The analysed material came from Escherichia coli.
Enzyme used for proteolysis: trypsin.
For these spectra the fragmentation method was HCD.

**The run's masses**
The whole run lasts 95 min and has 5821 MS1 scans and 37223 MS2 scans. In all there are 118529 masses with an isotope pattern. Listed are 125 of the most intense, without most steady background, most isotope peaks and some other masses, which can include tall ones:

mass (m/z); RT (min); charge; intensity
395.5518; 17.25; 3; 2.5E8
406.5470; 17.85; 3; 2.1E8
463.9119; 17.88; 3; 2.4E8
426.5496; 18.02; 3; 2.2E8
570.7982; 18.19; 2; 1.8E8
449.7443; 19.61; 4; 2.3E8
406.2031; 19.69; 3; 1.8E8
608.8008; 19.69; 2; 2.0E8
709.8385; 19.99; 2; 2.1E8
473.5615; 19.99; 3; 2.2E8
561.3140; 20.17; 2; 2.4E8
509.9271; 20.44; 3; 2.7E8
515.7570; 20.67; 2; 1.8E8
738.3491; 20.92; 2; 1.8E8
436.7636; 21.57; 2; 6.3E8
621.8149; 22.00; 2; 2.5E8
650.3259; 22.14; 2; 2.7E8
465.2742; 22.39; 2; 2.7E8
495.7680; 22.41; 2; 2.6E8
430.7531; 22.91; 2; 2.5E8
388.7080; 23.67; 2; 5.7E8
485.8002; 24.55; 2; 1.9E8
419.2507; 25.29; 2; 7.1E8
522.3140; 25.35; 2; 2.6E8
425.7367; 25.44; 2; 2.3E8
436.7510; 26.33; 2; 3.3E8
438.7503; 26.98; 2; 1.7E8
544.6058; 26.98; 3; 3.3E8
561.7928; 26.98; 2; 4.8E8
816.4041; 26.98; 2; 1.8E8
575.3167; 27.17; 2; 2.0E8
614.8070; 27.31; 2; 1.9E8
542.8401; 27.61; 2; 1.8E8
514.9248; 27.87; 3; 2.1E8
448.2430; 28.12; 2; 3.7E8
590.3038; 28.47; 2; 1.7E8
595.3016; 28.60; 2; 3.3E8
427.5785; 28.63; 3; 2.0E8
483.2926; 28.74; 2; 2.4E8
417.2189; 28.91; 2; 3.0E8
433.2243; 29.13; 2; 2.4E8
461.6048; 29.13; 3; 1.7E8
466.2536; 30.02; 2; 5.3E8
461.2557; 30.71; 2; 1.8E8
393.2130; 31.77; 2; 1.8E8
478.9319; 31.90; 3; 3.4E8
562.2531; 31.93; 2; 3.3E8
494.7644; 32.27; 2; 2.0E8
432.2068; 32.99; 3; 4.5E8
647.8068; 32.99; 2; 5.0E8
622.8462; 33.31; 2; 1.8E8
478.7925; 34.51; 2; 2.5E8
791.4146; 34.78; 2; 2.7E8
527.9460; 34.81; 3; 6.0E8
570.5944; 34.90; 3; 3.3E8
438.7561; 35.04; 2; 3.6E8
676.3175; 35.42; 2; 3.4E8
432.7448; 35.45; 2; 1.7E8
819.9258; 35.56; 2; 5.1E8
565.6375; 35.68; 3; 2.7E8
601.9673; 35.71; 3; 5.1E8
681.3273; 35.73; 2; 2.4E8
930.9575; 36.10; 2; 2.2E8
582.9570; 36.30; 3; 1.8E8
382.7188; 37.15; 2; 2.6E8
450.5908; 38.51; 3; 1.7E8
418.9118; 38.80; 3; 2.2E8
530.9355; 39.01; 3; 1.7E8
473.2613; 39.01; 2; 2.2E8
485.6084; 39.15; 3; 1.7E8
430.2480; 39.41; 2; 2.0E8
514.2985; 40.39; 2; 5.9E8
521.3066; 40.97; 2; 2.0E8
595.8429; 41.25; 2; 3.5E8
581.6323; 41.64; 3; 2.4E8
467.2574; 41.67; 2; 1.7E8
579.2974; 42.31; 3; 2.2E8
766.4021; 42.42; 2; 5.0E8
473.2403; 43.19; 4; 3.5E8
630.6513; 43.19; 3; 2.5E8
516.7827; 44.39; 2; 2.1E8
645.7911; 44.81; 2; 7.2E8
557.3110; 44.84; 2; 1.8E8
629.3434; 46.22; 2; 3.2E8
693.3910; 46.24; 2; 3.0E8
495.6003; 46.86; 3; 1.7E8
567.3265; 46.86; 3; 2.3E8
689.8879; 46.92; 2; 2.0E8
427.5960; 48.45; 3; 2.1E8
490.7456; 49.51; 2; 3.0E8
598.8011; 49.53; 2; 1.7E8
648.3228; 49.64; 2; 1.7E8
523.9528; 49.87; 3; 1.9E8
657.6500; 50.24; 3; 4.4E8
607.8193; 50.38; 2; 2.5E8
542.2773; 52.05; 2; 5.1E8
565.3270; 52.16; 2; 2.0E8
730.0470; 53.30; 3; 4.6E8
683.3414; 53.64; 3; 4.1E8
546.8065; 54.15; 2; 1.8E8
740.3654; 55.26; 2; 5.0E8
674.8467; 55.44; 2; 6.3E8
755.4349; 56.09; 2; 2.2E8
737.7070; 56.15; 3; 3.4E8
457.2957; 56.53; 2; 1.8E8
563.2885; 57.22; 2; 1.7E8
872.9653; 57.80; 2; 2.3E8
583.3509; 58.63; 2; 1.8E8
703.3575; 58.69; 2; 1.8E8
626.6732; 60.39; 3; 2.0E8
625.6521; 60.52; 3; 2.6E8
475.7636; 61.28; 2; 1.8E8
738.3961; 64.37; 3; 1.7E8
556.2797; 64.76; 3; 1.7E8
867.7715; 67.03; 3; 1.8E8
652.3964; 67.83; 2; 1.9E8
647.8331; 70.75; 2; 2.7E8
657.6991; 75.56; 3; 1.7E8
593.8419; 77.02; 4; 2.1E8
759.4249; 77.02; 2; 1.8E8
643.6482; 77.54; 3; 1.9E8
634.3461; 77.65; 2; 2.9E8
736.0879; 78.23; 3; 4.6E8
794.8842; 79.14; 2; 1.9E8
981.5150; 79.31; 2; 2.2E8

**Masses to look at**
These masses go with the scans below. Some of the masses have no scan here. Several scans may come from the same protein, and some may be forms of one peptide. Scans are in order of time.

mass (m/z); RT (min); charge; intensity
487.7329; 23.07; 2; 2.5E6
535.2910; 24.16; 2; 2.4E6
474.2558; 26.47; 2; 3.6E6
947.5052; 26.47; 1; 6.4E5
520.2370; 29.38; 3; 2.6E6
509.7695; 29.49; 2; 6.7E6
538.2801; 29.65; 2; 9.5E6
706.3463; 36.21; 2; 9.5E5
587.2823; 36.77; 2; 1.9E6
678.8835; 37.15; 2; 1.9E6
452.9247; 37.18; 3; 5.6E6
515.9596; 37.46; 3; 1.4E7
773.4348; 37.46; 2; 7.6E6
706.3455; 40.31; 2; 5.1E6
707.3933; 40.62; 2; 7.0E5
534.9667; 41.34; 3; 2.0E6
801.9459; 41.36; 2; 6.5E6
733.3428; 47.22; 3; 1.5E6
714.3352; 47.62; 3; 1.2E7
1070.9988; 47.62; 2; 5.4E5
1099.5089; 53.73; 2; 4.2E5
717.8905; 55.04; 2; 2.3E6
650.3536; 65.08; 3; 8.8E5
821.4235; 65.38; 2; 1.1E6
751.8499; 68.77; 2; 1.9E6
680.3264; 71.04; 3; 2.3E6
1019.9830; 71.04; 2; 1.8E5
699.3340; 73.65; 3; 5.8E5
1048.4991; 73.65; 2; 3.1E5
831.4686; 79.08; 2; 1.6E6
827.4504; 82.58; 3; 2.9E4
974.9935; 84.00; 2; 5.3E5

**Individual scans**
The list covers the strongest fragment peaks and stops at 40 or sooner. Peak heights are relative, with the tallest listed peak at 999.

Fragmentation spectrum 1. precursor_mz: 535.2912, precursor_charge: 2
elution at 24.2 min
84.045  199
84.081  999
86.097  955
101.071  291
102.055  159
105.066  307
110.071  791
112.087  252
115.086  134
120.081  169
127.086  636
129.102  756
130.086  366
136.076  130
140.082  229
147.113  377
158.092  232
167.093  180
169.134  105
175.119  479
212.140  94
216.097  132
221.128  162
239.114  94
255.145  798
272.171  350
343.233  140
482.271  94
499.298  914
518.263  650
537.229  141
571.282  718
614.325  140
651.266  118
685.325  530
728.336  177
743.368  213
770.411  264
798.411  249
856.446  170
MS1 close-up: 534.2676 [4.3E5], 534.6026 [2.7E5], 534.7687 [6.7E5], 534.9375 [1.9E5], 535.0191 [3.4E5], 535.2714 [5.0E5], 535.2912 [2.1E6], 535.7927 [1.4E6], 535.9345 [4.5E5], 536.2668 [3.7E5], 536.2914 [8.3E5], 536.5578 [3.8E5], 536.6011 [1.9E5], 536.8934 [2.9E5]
Best match: [+57.0215]-RLEDNLPR
Conf.: 85%
Other candidates: other (15%)
Peak labels:
84.045	immonium E-H2O
86.097	immonium L/I
102.055	immonium E
112.087	immonium R-NH3
158.092	y1-NH3
175.119	y1
255.145	y2-NH3
272.171	y2
482.271	y4-NH3
499.298	y4
571.282	b4
614.325	y5
685.325	b5
743.368	y6
770.411	a6
798.411	b6
856.446	y7

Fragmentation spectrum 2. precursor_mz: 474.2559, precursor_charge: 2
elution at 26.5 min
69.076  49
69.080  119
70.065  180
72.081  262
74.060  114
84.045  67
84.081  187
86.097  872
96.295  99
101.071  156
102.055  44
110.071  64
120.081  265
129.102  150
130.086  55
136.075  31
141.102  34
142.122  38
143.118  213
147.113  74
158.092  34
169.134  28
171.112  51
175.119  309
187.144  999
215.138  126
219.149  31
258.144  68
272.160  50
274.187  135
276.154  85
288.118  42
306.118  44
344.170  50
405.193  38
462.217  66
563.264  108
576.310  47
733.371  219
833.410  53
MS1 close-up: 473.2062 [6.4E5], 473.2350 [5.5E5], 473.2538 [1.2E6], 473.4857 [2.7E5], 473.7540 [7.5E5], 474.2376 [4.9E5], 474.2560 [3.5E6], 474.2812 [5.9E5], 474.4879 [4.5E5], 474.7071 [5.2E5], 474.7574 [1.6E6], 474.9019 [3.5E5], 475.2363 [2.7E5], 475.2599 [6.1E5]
Best match: TLGLTGEEK
Conf.: 99%
Peak labels:
74.060	a1
84.045	immonium E-H2O
84.081	immonium K-NH3
86.097	immonium L/I
102.055	immonium E
129.102	y1-H2O
130.086	y1-NH3
143.118	int LG-CO
147.113	y1
171.112	int LG
187.144	a2
215.138	b2
258.144	y2-H2O
272.160	b3
276.154	y2
288.118	int TGE
405.193	y3
462.217	y4
563.264	y5
733.371	y7

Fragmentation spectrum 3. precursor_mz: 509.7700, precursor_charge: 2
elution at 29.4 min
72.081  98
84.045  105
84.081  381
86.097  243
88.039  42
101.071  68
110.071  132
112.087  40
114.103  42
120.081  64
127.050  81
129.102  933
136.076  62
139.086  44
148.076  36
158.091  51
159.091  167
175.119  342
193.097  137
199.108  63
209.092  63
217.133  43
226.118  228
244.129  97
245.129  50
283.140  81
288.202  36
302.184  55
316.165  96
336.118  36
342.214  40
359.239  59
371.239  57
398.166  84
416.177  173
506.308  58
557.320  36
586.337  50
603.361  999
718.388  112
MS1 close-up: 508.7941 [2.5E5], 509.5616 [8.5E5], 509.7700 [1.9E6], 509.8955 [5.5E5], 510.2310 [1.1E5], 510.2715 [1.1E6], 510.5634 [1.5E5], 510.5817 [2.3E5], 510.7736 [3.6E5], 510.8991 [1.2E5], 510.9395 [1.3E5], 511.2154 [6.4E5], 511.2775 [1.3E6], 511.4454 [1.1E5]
Best match: GDKDPFALR
Conf.: 99%
Peak labels:
84.081	immonium K-NH3
86.097	immonium L/I
88.039	immonium D
112.087	immonium R-NH3
120.081	immonium F
158.091	y1-NH3
175.119	y1
217.133	int PF-CO
244.129	int DK
245.129	int PF
283.140	b3-H2O
288.202	y2
302.184	y5++
316.165	int PFA
342.214	y3-NH3
359.239	y3
398.166	b4-H2O
416.177	b4
506.308	y4
586.337	y5-NH3
603.361	y5
718.388	y6

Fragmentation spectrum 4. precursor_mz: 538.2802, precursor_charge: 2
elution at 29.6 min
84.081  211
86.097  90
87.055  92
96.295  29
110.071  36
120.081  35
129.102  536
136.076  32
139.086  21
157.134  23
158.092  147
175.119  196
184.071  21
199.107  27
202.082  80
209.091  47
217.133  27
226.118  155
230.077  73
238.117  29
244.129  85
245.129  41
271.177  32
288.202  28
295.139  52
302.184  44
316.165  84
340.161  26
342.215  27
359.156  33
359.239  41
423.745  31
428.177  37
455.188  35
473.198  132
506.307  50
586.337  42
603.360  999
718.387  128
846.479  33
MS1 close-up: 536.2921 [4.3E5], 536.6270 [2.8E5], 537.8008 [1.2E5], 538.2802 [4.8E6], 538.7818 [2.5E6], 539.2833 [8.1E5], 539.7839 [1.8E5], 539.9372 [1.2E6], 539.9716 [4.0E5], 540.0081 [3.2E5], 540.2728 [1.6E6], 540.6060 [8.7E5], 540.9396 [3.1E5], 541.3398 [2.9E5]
Against scan 3, the neutral mass is about 57.02 Da heavier. The peaks in common include that scan's y1, y2, y3, y4, y5, y5++ and y6. Shifted by that mass: that scan's b4 to 473.198.
Best match: [+57.0215]-GDKDPFALR
Conf.: 75%
Other candidates: other (25%)
Peak labels:
84.081	immonium K-NH3
86.097	immonium L/I
87.055	a1
120.081	immonium F
158.092	y1-NH3
175.119	y1
202.082	a2
217.133	int PF-CO
230.077	b2
244.129	int DK
245.129	int PF
271.177	y2-NH3
288.202	y2
302.184	y5++
316.165	int PFA
340.161	b3-H2O
342.215	y3-NH3
359.156	int DKD
359.239	y3
423.745	y7++
455.188	b4-H2O
473.198	b4
506.307	y4
586.337	y5-NH3
603.360	y5
718.387	y6
846.479	y7

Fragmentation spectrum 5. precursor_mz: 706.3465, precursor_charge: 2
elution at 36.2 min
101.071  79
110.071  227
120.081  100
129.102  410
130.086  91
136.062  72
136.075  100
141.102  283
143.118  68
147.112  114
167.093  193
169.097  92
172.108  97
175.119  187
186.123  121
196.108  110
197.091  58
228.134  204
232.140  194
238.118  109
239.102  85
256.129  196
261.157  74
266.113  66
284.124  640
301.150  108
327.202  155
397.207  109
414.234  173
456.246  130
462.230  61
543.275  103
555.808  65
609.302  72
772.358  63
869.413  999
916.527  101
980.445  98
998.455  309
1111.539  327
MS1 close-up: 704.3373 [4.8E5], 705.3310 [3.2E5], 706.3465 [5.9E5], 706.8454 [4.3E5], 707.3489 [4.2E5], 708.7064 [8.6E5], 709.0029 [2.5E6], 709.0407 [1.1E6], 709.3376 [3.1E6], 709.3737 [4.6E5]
Best match: [+57.0215]-DKLEPYFTEGR
Conf.: 65%
Other candidates: DK[+57.0215]LEPYFTEGR (5%); other (30%)
The doubt is over which residue is modified.
Peak labels for the first candidate:
120.081	immonium F
136.075	immonium Y
175.119	y1
232.140	y2
284.124	b2-NH3
301.150	b2
397.207	b3-NH3
414.234	b3
462.230	y4
543.275	b4
609.302	y5
772.358	y6
869.413	y7
980.445	y8-H2O
998.455	y8
1111.539	y9

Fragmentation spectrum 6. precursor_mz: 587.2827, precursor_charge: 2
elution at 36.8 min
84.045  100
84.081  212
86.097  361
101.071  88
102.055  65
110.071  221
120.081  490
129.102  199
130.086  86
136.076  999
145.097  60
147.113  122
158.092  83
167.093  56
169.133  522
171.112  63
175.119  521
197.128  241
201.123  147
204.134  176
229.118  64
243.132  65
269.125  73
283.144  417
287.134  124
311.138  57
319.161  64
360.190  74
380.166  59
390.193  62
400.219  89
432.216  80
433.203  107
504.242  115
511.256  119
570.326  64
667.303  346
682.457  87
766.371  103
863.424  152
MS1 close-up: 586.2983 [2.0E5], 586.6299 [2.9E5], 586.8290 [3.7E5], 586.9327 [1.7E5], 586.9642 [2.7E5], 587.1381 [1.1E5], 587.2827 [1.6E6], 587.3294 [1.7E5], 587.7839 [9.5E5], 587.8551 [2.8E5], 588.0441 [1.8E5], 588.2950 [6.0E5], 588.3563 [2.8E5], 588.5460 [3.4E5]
Best match: YFPVYANDGK
Conf.: 99%
Peak labels:
84.081	immonium K-NH3
120.081	immonium F
129.102	y1-H2O
130.086	y1-NH3
136.076	immonium Y
147.113	y1
169.133	int PV-CO
197.128	int PV
204.134	y2
283.144	a2
311.138	b2
319.161	y3
360.190	int PVY
432.216	y8++
433.203	y4
504.242	y5
667.303	y6
766.371	y7
863.424	y8

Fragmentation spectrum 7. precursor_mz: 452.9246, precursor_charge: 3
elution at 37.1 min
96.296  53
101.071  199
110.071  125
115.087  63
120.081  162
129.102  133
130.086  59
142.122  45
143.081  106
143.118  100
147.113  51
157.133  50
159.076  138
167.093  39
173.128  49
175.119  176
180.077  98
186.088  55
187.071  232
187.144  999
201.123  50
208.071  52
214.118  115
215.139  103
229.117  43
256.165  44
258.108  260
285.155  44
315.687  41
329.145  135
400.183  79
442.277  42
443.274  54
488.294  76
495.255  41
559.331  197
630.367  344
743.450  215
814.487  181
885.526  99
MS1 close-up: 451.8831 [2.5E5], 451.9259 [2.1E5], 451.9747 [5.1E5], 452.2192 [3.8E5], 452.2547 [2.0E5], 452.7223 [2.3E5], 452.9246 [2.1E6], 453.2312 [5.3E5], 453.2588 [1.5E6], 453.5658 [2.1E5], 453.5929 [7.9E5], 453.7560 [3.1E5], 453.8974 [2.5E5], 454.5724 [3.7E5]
Best match: TLDAAAALAAANKR
Conf.: 99%
Peak labels:
115.087	int AA-CO
143.081	int AA
159.076	int DA-CO
175.119	y1
186.088	int AN
187.071	int DA
187.144	a2
201.123	int LD-CO
214.118	int AAA
215.139	b2
229.117	int LD
256.165	int AAL
258.108	int DAA
285.155	int AAAA
315.687	y6++
329.145	int DAAA
488.294	y4
559.331	y5
630.367	y6
743.450	y7
814.487	y8
885.526	y9

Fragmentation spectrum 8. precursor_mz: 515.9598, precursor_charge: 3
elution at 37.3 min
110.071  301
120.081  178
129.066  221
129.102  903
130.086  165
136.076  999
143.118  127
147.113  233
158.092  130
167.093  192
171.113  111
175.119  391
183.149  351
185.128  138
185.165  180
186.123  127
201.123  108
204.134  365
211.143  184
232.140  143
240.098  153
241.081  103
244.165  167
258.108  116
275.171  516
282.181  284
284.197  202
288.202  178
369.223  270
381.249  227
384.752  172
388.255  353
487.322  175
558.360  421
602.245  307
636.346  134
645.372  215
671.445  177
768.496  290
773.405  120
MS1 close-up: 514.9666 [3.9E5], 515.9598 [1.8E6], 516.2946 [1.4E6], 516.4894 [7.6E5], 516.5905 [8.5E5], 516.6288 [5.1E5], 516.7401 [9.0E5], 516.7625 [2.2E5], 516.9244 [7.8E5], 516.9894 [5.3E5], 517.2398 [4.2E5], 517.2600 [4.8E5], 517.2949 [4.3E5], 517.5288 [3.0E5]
Best match: YKQEQTPLAVIAGK
Conf.: 99%
Peak labels:
129.066	int AG
129.102	y1-H2O
130.086	y1-NH3
136.076	immonium Y
143.118	int AV-CO
147.113	y1
171.113	int AV
183.149	int PL-CO
185.128	int LA
186.123	y2-H2O
204.134	y2
211.143	int PL
240.098	int QE-H2O
244.165	y5++
258.108	int QE
275.171	y3
282.181	int PLA
284.197	int LAV
381.249	int PLAV
384.752	y8++
388.255	y4
487.322	y5
558.360	y6
636.346	b11++
671.445	y7
768.496	y8

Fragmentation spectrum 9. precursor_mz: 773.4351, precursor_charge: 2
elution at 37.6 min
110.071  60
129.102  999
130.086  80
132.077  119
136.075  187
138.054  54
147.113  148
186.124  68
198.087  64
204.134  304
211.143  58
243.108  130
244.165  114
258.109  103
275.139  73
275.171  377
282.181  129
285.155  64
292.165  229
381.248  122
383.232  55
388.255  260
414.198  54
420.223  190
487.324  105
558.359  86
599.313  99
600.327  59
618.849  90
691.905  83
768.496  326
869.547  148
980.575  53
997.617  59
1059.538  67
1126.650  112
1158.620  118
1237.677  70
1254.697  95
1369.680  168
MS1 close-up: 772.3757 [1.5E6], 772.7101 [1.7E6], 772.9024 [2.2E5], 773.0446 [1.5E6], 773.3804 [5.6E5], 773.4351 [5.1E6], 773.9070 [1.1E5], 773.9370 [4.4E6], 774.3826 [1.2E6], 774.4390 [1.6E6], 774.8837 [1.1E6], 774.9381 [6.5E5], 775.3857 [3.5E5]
Same neutral mass as scan 8, at another charge and at about the same time. Shared peaks include that scan's y1, y2, y3, y4, y5, y6 and y8.
Best match: YKQEQTPLAVIAGK
Conf.: 99%
Peak labels:
129.102	y1-H2O
130.086	y1-NH3
136.075	immonium Y
147.113	y1
186.124	y2-H2O
204.134	y2
211.143	int PL
258.109	int QE
275.139	b2-NH3
275.171	y3
282.181	int PLA
292.165	b2
381.248	int PLAV
388.255	y4
420.223	b3
487.324	y5
558.359	y6
618.849	y12-H2O++
691.905	y13++
768.496	y8
869.547	y9
980.575	y10-NH3
1059.538	b9
1126.650	y11
1158.620	b10
1237.677	y12-NH3
1254.697	y12

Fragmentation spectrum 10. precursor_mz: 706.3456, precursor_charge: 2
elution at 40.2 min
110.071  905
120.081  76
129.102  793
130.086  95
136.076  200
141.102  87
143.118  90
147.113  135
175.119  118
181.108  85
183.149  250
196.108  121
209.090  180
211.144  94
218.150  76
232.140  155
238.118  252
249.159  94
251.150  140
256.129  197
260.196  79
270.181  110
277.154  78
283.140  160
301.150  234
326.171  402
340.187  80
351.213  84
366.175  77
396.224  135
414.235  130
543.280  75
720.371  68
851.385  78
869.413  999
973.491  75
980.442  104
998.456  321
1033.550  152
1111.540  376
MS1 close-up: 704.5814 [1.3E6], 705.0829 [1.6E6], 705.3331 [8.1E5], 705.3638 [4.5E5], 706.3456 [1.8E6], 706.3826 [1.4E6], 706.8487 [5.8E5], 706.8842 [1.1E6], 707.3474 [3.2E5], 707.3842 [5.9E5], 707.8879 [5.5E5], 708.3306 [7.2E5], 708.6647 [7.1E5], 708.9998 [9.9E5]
Best match: DK[+57.0215]LEPYFTEGR
Conf.: 35%
Other candidates: [+57.0215]-DKLEPYFTEGR (30%); D[+57.0215]KLEPYFTEGR (15%); other (20%)
The doubt is over which residue is modified.
Peak labels for the first candidate:
120.081	immonium F
136.076	immonium Y
175.119	y1
232.140	y2
283.140	b2-H2O
301.150	b2
340.187	int LEP
396.224	b3-H2O
414.235	b3
543.280	b4
869.413	y7
980.442	y8-H2O
998.456	y8
1111.540	y9

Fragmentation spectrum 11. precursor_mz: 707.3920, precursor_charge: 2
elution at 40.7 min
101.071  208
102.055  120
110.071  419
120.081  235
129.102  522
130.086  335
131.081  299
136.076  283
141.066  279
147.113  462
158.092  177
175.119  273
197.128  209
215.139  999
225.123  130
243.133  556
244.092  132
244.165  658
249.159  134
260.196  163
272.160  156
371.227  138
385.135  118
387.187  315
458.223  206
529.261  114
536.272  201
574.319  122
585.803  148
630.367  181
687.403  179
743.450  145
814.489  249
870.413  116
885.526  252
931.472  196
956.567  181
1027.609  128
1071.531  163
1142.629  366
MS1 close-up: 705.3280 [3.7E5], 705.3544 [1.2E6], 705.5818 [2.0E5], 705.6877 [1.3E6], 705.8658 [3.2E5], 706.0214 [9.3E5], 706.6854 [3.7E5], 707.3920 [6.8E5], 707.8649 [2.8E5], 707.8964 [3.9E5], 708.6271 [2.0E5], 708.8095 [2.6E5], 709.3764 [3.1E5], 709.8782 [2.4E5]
Best match: [+57.0215]-TLDAAAALAAANKR
Conf.: 50%
Other candidates: other (50%)
Peak labels:
131.081	a1
158.092	y1-NH3
175.119	y1
244.165	a2
272.160	b2
387.187	b3
458.223	b4
529.261	b5
630.367	y6
743.450	y7
814.489	y8
885.526	y9
956.567	y10
1027.609	y11
1142.629	y12

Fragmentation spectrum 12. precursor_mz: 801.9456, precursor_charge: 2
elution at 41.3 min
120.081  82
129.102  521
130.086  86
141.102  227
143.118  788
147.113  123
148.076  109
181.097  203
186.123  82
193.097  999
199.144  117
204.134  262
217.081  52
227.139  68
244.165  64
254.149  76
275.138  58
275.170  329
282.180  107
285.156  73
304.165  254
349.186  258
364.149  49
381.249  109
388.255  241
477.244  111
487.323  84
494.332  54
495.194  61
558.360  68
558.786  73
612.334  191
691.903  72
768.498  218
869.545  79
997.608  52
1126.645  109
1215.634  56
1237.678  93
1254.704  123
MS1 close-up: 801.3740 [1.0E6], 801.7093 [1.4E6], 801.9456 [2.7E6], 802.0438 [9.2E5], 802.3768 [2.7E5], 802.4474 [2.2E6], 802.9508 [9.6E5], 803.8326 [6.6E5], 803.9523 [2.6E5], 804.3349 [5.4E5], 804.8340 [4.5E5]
Compared with scan 8, this peptide measures about 57.02 Da heavier. The peaks in common include that scan's y1, y2, y3, y4, y5, y6 and y8.
Best match: [+57.0215]-YKQEQTPLAVIAGK
Conf.: 85%
Other candidates: other (15%)
Peak labels:
129.102	y1-H2O
130.086	y1-NH3
147.113	y1
186.123	y2-H2O
193.097	a1
204.134	y2
275.170	y3
282.180	int PLA
349.186	b2
381.249	int PLAV
388.255	y4
477.244	b3
487.323	y5
494.332	int PLAVI
558.360	y6
558.786	b9++
691.903	y13++
768.498	y8
869.545	y9
997.608	y10
1126.645	y11
1215.634	b10
1237.678	y12-NH3
1254.704	y12

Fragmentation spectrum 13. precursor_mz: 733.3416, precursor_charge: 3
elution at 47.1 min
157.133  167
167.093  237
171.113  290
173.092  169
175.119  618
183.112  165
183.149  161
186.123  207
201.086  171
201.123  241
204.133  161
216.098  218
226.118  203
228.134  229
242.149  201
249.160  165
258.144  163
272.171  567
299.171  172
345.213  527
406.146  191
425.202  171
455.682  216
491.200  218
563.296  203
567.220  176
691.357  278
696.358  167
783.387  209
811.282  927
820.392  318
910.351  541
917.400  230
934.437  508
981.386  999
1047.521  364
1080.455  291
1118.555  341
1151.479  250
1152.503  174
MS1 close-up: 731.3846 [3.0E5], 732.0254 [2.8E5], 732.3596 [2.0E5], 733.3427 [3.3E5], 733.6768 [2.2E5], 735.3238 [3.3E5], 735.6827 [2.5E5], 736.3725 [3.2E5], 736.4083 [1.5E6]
Best match: H[+57.0215]DGEAEDVAVALNEQYQPR
Conf.: 30%
Other candidates: [+57.0215]-HDGEAEDVAVALNEQYQPR (30%); other (40%)
The doubt is over which residue is modified.
Peak labels for the first candidate:
167.093	a1
171.113	int VA
173.092	int EA-CO
175.119	y1
201.086	int EA
226.118	int QP
228.134	int LN
242.149	int AVA
272.171	y2
299.171	int ALN
406.146	b7++
455.682	b8++
491.200	b9++
563.296	y4
567.220	b5
691.357	y5
811.282	b7
820.392	y6
910.351	b8
917.400	y7-NH3
934.437	y7
981.386	b9
1047.521	y8
1080.455	b10
1118.555	y9
1151.479	b11

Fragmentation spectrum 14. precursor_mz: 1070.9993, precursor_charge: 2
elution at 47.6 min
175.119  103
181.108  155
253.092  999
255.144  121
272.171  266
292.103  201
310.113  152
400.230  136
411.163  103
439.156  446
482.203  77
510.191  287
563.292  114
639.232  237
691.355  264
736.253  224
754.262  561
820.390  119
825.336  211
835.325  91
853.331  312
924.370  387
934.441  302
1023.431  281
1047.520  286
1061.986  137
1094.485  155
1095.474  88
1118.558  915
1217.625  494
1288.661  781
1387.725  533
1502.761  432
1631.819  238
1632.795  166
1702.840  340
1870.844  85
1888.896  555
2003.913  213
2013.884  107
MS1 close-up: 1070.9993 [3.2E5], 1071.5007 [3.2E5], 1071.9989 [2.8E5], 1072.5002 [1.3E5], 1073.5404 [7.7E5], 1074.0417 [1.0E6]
Best match: HDGEAEDVAVALNEQYQPR
Conf.: 99%
Peak labels:
175.119	y1
253.092	b2
255.144	y2-NH3
272.171	y2
292.103	b3-H2O
310.113	b3
400.230	y3
411.163	a4
439.156	b4
510.191	b5
563.292	y4
639.232	b6
691.355	y5
736.253	b7-H2O
754.262	b7
820.390	y6
825.336	a8
835.325	b8-H2O
853.331	b8
924.370	b9
934.441	y7
1023.431	b10
1047.520	y8
1061.986	p-H2O++
1094.485	b11
1118.558	y9
1217.625	y10
1288.661	y11
1387.725	y12
1502.761	y13
1631.819	y14
1702.840	y15
1888.896	y17
2003.913	y18

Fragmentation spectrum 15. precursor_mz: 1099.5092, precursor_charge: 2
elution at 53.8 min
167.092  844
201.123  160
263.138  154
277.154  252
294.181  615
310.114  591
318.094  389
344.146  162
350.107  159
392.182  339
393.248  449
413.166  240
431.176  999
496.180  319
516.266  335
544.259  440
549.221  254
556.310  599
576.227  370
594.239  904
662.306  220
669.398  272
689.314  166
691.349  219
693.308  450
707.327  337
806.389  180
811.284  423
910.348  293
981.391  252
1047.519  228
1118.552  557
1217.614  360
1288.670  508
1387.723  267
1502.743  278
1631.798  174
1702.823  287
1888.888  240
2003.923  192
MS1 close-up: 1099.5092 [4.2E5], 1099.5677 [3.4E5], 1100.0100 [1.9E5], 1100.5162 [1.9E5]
Relative to scan 14, the neutral mass is about 57.02 Da heavier. Recurring here: scan 14's y10, y11, y12, y13, y14, y15, y17 and y18. Shifted by that mass: scan 14's b2 to 310.114, b4 to 496.180, b7 to 811.284, b8 to 910.348, b9 to 981.391.
Best match: [+57.0215]-HDGEAEDVAVALNEQYQPR
Conf.: 65%
Other candidates: H[+57.0215]DGEAEDVAVALNEQYQPR (25%)
The doubt is over which residue is modified.
Peak labels for the first candidate:
167.092	a1
310.114	b2
344.146	int EDV
496.180	b4
691.349	y5
811.284	b7
910.348	b8
981.391	b9
1047.519	y8
1118.552	y9
1217.614	y10
1288.670	y11
1387.723	y12
1502.743	y13
1631.798	y14
1702.823	y15
1888.888	y17
2003.923	y18

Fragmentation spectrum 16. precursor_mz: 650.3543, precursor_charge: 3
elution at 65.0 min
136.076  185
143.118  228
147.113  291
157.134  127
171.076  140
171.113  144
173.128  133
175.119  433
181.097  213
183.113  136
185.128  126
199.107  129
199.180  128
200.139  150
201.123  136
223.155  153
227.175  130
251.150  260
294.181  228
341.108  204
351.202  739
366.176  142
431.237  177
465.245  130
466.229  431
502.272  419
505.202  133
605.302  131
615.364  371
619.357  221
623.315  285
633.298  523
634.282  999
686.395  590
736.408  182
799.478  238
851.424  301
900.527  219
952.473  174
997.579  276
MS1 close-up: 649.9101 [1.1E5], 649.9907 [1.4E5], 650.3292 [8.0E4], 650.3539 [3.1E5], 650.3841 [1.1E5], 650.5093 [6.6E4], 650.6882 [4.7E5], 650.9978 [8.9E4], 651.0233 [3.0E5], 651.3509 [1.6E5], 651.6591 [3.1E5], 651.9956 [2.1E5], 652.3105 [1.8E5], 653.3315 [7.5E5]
Best match: HLDVSALDTPTLALANAAR
Conf.: 99%
Peak labels:
157.134	int AL-CO
171.113	int TP-CO
175.119	y1
181.097	int TP-H2O
185.128	int AL
199.107	int TP
223.155	a2
251.150	b2
366.176	b3
431.237	y4
465.245	b4
502.272	y5
605.302	b6-H2O
615.364	y6
623.315	b6
686.395	y7
799.478	y8
851.424	b8
900.527	y9
952.473	b9
997.579	y10

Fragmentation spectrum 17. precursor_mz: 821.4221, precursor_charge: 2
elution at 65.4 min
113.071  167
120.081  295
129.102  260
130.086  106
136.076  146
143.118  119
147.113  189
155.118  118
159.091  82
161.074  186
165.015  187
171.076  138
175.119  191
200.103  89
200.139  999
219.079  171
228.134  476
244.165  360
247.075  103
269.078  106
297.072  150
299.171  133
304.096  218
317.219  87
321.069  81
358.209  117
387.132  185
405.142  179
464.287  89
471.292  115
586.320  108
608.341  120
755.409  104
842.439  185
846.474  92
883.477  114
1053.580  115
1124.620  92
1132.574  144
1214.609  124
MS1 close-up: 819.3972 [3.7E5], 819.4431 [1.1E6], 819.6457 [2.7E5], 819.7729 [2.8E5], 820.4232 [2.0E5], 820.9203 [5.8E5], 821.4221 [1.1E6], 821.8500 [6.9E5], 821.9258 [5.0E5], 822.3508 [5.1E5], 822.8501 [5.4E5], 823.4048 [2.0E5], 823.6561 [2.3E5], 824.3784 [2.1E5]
Best match: [+57.0215]-MDTLAGIFGIGQHPK
Conf.: 65%
Other candidates: MD[+57.0215]TLAGIFGIGQHPK (5%); other (30%)
The doubt is over which residue is modified.
Peak labels for the first candidate:
120.081	immonium F
129.102	y1-H2O
130.086	y1-NH3
147.113	y1
161.074	a1
228.134	int GIG
244.165	y2
299.171	int IGQ
304.096	b2
387.132	b3-H2O
405.142	b3
883.477	y8
1053.580	y10
1124.620	y11

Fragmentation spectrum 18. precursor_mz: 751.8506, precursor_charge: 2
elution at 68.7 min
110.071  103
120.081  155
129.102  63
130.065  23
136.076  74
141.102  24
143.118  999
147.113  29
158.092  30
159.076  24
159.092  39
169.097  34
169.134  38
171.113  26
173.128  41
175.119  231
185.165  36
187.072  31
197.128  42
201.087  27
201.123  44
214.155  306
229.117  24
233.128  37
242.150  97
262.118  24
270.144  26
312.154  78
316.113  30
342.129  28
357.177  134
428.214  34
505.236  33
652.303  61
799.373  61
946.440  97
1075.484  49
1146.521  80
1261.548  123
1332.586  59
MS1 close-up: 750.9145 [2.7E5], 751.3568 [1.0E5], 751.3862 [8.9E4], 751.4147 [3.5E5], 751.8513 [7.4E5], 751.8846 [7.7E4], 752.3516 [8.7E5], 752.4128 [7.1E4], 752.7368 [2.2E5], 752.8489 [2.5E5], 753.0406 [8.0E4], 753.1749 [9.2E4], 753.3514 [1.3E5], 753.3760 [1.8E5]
Best match: [+57.0215]-LADAEFFFNTDR
Conf.: 85%
Other candidates: other (15%)
Peak labels:
120.081	immonium F
143.118	a1
158.092	y1-NH3
159.076	int AD-CO
171.113	b1
175.119	y1
187.072	int AD
201.087	int AE
214.155	a2
242.150	b2
262.118	int FN
316.113	int DAE
357.177	b3
428.214	b4
505.236	y4
652.303	y5
799.373	y6
946.440	y7
1075.484	y8
1146.521	y9
1261.548	y10
1332.586	y11

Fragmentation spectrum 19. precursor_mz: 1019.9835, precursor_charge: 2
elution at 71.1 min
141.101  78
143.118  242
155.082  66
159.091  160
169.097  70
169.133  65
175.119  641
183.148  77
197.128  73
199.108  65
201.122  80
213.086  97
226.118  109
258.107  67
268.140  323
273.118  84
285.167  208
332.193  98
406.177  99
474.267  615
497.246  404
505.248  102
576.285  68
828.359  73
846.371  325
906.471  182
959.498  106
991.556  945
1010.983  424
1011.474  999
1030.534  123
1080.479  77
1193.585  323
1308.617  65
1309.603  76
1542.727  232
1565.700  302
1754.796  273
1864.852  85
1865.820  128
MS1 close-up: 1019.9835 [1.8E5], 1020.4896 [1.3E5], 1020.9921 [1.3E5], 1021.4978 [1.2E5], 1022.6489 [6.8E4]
Best match: QRPDAYDYAWLADALDR
Conf.: 99%
Peak labels:
159.091	immonium W
175.119	y1
213.086	int PD
258.107	int ADA
268.140	b2-NH3
273.118	y2-NH3
285.167	b2
474.267	y4
497.246	b4
828.359	b7-H2O
846.371	b7
959.498	y8
1010.983	p-H2O++
1011.474	p-NH3++
1030.534	y9
1080.479	b9
1193.585	y10
1308.617	y11
1542.727	y13
1565.700	b13
1754.796	y15
1864.852	b16

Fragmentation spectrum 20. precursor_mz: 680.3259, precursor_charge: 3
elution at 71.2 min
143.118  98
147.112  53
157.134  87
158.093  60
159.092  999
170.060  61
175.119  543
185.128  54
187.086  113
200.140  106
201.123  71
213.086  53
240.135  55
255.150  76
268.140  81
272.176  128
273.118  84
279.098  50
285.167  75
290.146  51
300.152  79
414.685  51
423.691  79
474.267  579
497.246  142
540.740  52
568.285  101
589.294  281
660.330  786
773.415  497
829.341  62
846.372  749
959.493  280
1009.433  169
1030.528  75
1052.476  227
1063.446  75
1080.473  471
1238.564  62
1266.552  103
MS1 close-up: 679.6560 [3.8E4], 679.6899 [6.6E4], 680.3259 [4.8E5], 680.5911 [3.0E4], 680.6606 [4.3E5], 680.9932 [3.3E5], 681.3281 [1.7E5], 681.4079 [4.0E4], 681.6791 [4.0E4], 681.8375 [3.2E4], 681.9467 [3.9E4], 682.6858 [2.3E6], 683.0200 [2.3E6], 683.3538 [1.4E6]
The same neutral mass as scan 19, in a different charge state and at about the same time. Shared peaks include scan 19's b2, b4, b7, b9, y1, y4, y8 and y9.
Best match: QRPDAYDYAWLADALDR
Conf.: 99%
Peak labels:
157.134	int LA-CO
158.093	y1-NH3
159.092	immonium W
175.119	y1
185.128	int LA
213.086	int PD
268.140	b2-NH3
273.118	y2-NH3
279.098	int YD
285.167	b2
290.146	y2
414.685	b7-H2O++
423.691	b7++
474.267	y4
497.246	b4
540.740	b9++
568.285	b5
589.294	y5
660.330	y6
773.415	y7
829.341	b7-NH3
846.372	b7
959.493	y8
1009.433	b8
1030.528	y9
1052.476	a9
1063.446	b9-NH3
1080.473	b9
1238.564	a10
1266.552	b10

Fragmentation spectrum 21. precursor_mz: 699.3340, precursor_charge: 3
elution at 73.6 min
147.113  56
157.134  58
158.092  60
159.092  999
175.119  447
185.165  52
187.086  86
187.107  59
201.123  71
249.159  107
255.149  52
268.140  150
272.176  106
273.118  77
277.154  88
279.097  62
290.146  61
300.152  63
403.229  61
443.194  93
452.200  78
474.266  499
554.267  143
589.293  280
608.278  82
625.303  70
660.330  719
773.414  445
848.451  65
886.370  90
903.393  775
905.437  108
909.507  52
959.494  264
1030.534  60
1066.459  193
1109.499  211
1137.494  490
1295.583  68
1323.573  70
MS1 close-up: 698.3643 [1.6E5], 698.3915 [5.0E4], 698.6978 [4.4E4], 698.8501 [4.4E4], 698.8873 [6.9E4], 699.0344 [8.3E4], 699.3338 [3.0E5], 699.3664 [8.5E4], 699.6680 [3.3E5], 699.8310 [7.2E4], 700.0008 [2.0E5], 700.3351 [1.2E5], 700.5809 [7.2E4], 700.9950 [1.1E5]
Best match: [+57.0215]-QRPDAYDYAWLADALDR
Conf.: 35%
Other candidates: QRPD[+57.0215]AYDYAWLADALDR (25%); other (40%)
The doubt is over which residue is modified.
Peak labels for the first candidate:
158.092	a1
159.092	immonium W
175.119	y1
273.118	y2-NH3
279.097	int YD
290.146	y2
403.229	y3
443.194	b7-H2O++
452.200	b7++
474.266	y4
554.267	b4
589.293	y5
608.278	b5-NH3
625.303	b5
660.330	y6
773.414	y7
886.370	b7-NH3
903.393	b7
959.494	y8
1030.534	y9
1066.459	b8
1109.499	a9
1137.494	b9
1295.583	a10
1323.573	b10

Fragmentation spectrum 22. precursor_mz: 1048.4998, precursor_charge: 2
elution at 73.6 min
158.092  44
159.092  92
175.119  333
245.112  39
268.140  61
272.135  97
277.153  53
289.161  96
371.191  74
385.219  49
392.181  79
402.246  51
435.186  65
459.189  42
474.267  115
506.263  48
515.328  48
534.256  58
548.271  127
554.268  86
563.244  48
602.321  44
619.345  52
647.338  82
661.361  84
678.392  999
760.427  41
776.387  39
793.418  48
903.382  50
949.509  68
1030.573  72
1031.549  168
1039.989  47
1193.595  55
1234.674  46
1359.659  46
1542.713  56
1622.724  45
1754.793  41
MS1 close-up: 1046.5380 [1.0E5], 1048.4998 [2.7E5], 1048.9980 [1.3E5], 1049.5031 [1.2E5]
Best match: [+57.0215]-QRPDAYDYAWLADALDR
Conf.: 35%
Other candidates: other (65%)
Peak labels:
158.092	a1
159.092	immonium W
175.119	y1
272.135	y2-H2O
371.191	int LADA
385.219	y3-H2O
474.267	y4
554.268	b4
1039.989	p-NH3++
1193.595	y10
1542.713	y13
1622.724	b13
1754.793	y15

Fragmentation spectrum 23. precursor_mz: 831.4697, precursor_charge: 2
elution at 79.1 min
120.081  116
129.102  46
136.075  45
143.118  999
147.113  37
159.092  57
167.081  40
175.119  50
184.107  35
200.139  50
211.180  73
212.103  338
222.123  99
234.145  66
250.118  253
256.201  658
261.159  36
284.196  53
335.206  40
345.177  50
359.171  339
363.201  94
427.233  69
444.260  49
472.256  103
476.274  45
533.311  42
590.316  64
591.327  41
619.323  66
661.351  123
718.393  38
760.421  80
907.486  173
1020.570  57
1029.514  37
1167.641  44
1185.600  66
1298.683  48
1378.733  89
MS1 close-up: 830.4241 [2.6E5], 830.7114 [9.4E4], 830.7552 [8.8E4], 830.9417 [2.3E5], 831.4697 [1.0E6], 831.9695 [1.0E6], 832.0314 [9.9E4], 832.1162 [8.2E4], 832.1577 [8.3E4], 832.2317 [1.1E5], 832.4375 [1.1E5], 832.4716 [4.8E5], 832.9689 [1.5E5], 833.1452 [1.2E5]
Best match: [+57.0215]-LLPNFIFVANIESK
Conf.: 70%
Other candidates: other (30%)
Peak labels:
120.081	immonium F
129.102	y1-H2O
143.118	a1
147.113	y1
184.107	int PN-CO
212.103	int PN
234.145	y2
256.201	a2
261.159	int FI
284.196	b2
345.177	y3-H2O
359.171	int PNF
472.256	int LPNF
476.274	y4
590.316	y5
619.323	int PNFIF
661.351	y6
718.393	int PNFIFV
760.421	y7
907.486	y8
1020.570	y9
1167.641	y10
1378.733	y12

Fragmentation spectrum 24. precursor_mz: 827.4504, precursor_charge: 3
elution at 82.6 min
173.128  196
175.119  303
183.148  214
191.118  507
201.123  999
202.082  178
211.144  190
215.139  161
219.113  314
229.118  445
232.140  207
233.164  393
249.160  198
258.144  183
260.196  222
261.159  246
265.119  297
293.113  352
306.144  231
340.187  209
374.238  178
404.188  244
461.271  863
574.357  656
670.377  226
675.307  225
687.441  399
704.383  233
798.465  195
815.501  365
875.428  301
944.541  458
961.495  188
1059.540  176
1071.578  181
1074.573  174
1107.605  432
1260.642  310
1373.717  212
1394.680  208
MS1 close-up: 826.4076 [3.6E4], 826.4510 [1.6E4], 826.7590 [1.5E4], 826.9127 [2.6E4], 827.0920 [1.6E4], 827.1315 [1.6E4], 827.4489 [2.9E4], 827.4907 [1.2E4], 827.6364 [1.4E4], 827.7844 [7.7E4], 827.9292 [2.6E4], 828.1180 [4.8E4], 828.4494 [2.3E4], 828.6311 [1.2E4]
Best match: AFSLDGLKELDALYEQLLSNLK
Conf.: 99%
Peak labels:
173.128	int SL-CO
191.118	a2
201.123	int SL
202.082	int SN
219.113	b2
229.118	int LD
258.144	int KE
260.196	y2
265.119	int YE-CO
293.113	int YE
306.144	b3
374.238	y3
461.271	y4
574.357	y5
687.441	y6
798.465	y7-NH3
815.501	y7
944.541	y8
961.495	b9
1074.573	b10
1107.605	y9
1260.642	b12
1373.717	b13

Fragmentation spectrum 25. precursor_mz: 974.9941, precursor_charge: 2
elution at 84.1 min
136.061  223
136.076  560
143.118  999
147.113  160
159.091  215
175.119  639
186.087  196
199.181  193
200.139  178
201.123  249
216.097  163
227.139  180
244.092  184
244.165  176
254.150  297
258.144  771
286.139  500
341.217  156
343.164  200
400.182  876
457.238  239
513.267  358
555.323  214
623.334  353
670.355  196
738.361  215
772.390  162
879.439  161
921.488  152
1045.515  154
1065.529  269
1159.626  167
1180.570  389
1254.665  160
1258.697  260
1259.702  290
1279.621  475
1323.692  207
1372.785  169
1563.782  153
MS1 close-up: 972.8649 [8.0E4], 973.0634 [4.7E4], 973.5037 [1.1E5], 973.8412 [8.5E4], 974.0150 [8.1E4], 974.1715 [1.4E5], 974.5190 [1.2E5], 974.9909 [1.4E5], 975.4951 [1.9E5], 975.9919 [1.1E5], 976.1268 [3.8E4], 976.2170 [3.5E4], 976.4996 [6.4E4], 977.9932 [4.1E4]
Best match: [+57.0215]-LTNANVVDDVIDFMLGR
Conf.: 70%
Other candidates: other (30%)
Peak labels:
143.118	a1
175.119	y1
244.165	a2
254.150	b2-H2O
457.238	b4
623.334	y5
670.355	b6
738.361	y6
1065.529	y9
1180.570	y10
1279.621	y11
1563.782	y14

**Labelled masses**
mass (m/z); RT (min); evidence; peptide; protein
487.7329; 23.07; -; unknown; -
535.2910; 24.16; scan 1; [+57.0215]-RLEDNLPR; glyS
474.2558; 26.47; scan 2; TLGLTGEEK; acnA
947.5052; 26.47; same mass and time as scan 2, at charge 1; TLGLTGEEK; acnA
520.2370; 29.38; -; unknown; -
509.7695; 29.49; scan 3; GDKDPFALR; glyS
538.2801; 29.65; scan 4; [+57.0215]-GDKDPFALR (uncertain); glyS, if the peptide is right
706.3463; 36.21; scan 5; [+57.0215]-DKLEPYFTEGR (uncertain); glyS, if the peptide is right
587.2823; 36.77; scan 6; YFPVYANDGK; glyS
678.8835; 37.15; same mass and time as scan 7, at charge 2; TLDAAAALAAANKR; glyS
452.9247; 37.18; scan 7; TLDAAAALAAANKR; glyS
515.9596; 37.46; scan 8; YKQEQTPLAVIAGK; acnA
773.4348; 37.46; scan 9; YKQEQTPLAVIAGK; acnA
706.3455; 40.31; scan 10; DK[+57.0215]LEPYFTEGR (only a guess); glyS, if the peptide is right
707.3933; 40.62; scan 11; [+57.0215]-TLDAAAALAAANKR (only a guess); glyS, if the peptide is right
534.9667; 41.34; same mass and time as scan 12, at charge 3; [+57.0215]-YKQEQTPLAVIAGK; acnA
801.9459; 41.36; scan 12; [+57.0215]-YKQEQTPLAVIAGK; acnA
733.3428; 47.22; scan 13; H[+57.0215]DGEAEDVAVALNEQYQPR (only a guess); glyS, if the peptide is right
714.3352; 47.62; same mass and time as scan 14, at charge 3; HDGEAEDVAVALNEQYQPR; glyS
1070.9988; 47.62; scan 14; HDGEAEDVAVALNEQYQPR; glyS
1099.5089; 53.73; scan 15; [+57.0215]-HDGEAEDVAVALNEQYQPR (site uncertain); glyS
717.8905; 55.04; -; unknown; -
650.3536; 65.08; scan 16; HLDVSALDTPTLALANAAR; yjbB
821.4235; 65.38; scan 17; [+57.0215]-MDTLAGIFGIGQHPK (uncertain); glyS, if the peptide is right
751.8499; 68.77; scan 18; [+57.0215]-LADAEFFFNTDR; glyS
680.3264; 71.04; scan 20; QRPDAYDYAWLADALDR; hemY
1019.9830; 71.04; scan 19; QRPDAYDYAWLADALDR; hemY
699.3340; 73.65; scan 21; [+57.0215]-QRPDAYDYAWLADALDR (only a guess); hemY, if the peptide is right
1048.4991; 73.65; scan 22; [+57.0215]-QRPDAYDYAWLADALDR (only a guess); hemY, if the peptide is right
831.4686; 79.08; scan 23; [+57.0215]-LLPNFIFVANIESK (uncertain); glyS, if the peptide is right
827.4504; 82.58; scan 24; AFSLDGLKELDALYEQLLSNLK; yjbB
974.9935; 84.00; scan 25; [+57.0215]-LTNANVVDDVIDFMLGR (uncertain); glyS, if the peptide is right

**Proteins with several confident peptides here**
- Scans 1, 3, 6, 7, 14, 15 and 18: 6 peptides of Glycine--tRNA ligase beta subunit (glyS, P00961). These scans cover residues 287-296, 327-338, 341-348, 419-437, 473-481 and 572-585 of its 689 residues. Scans 4, 5, 10, 11, 13, 17, 23 and 25 may belong here too.
- Scans 2, 8, 9 and 12: 2 peptides of Aconitate hydratase A (acnA, P25516). These scans cover residues 757-770 and 824-832 of its 891 residues.
- Scans 16 and 24: 2 peptides of Putative inorganic phosphate export protein YjbB (yjbB, Q8X5Z7). These scans cover residues 319-337 and 435-456 of its 543 residues.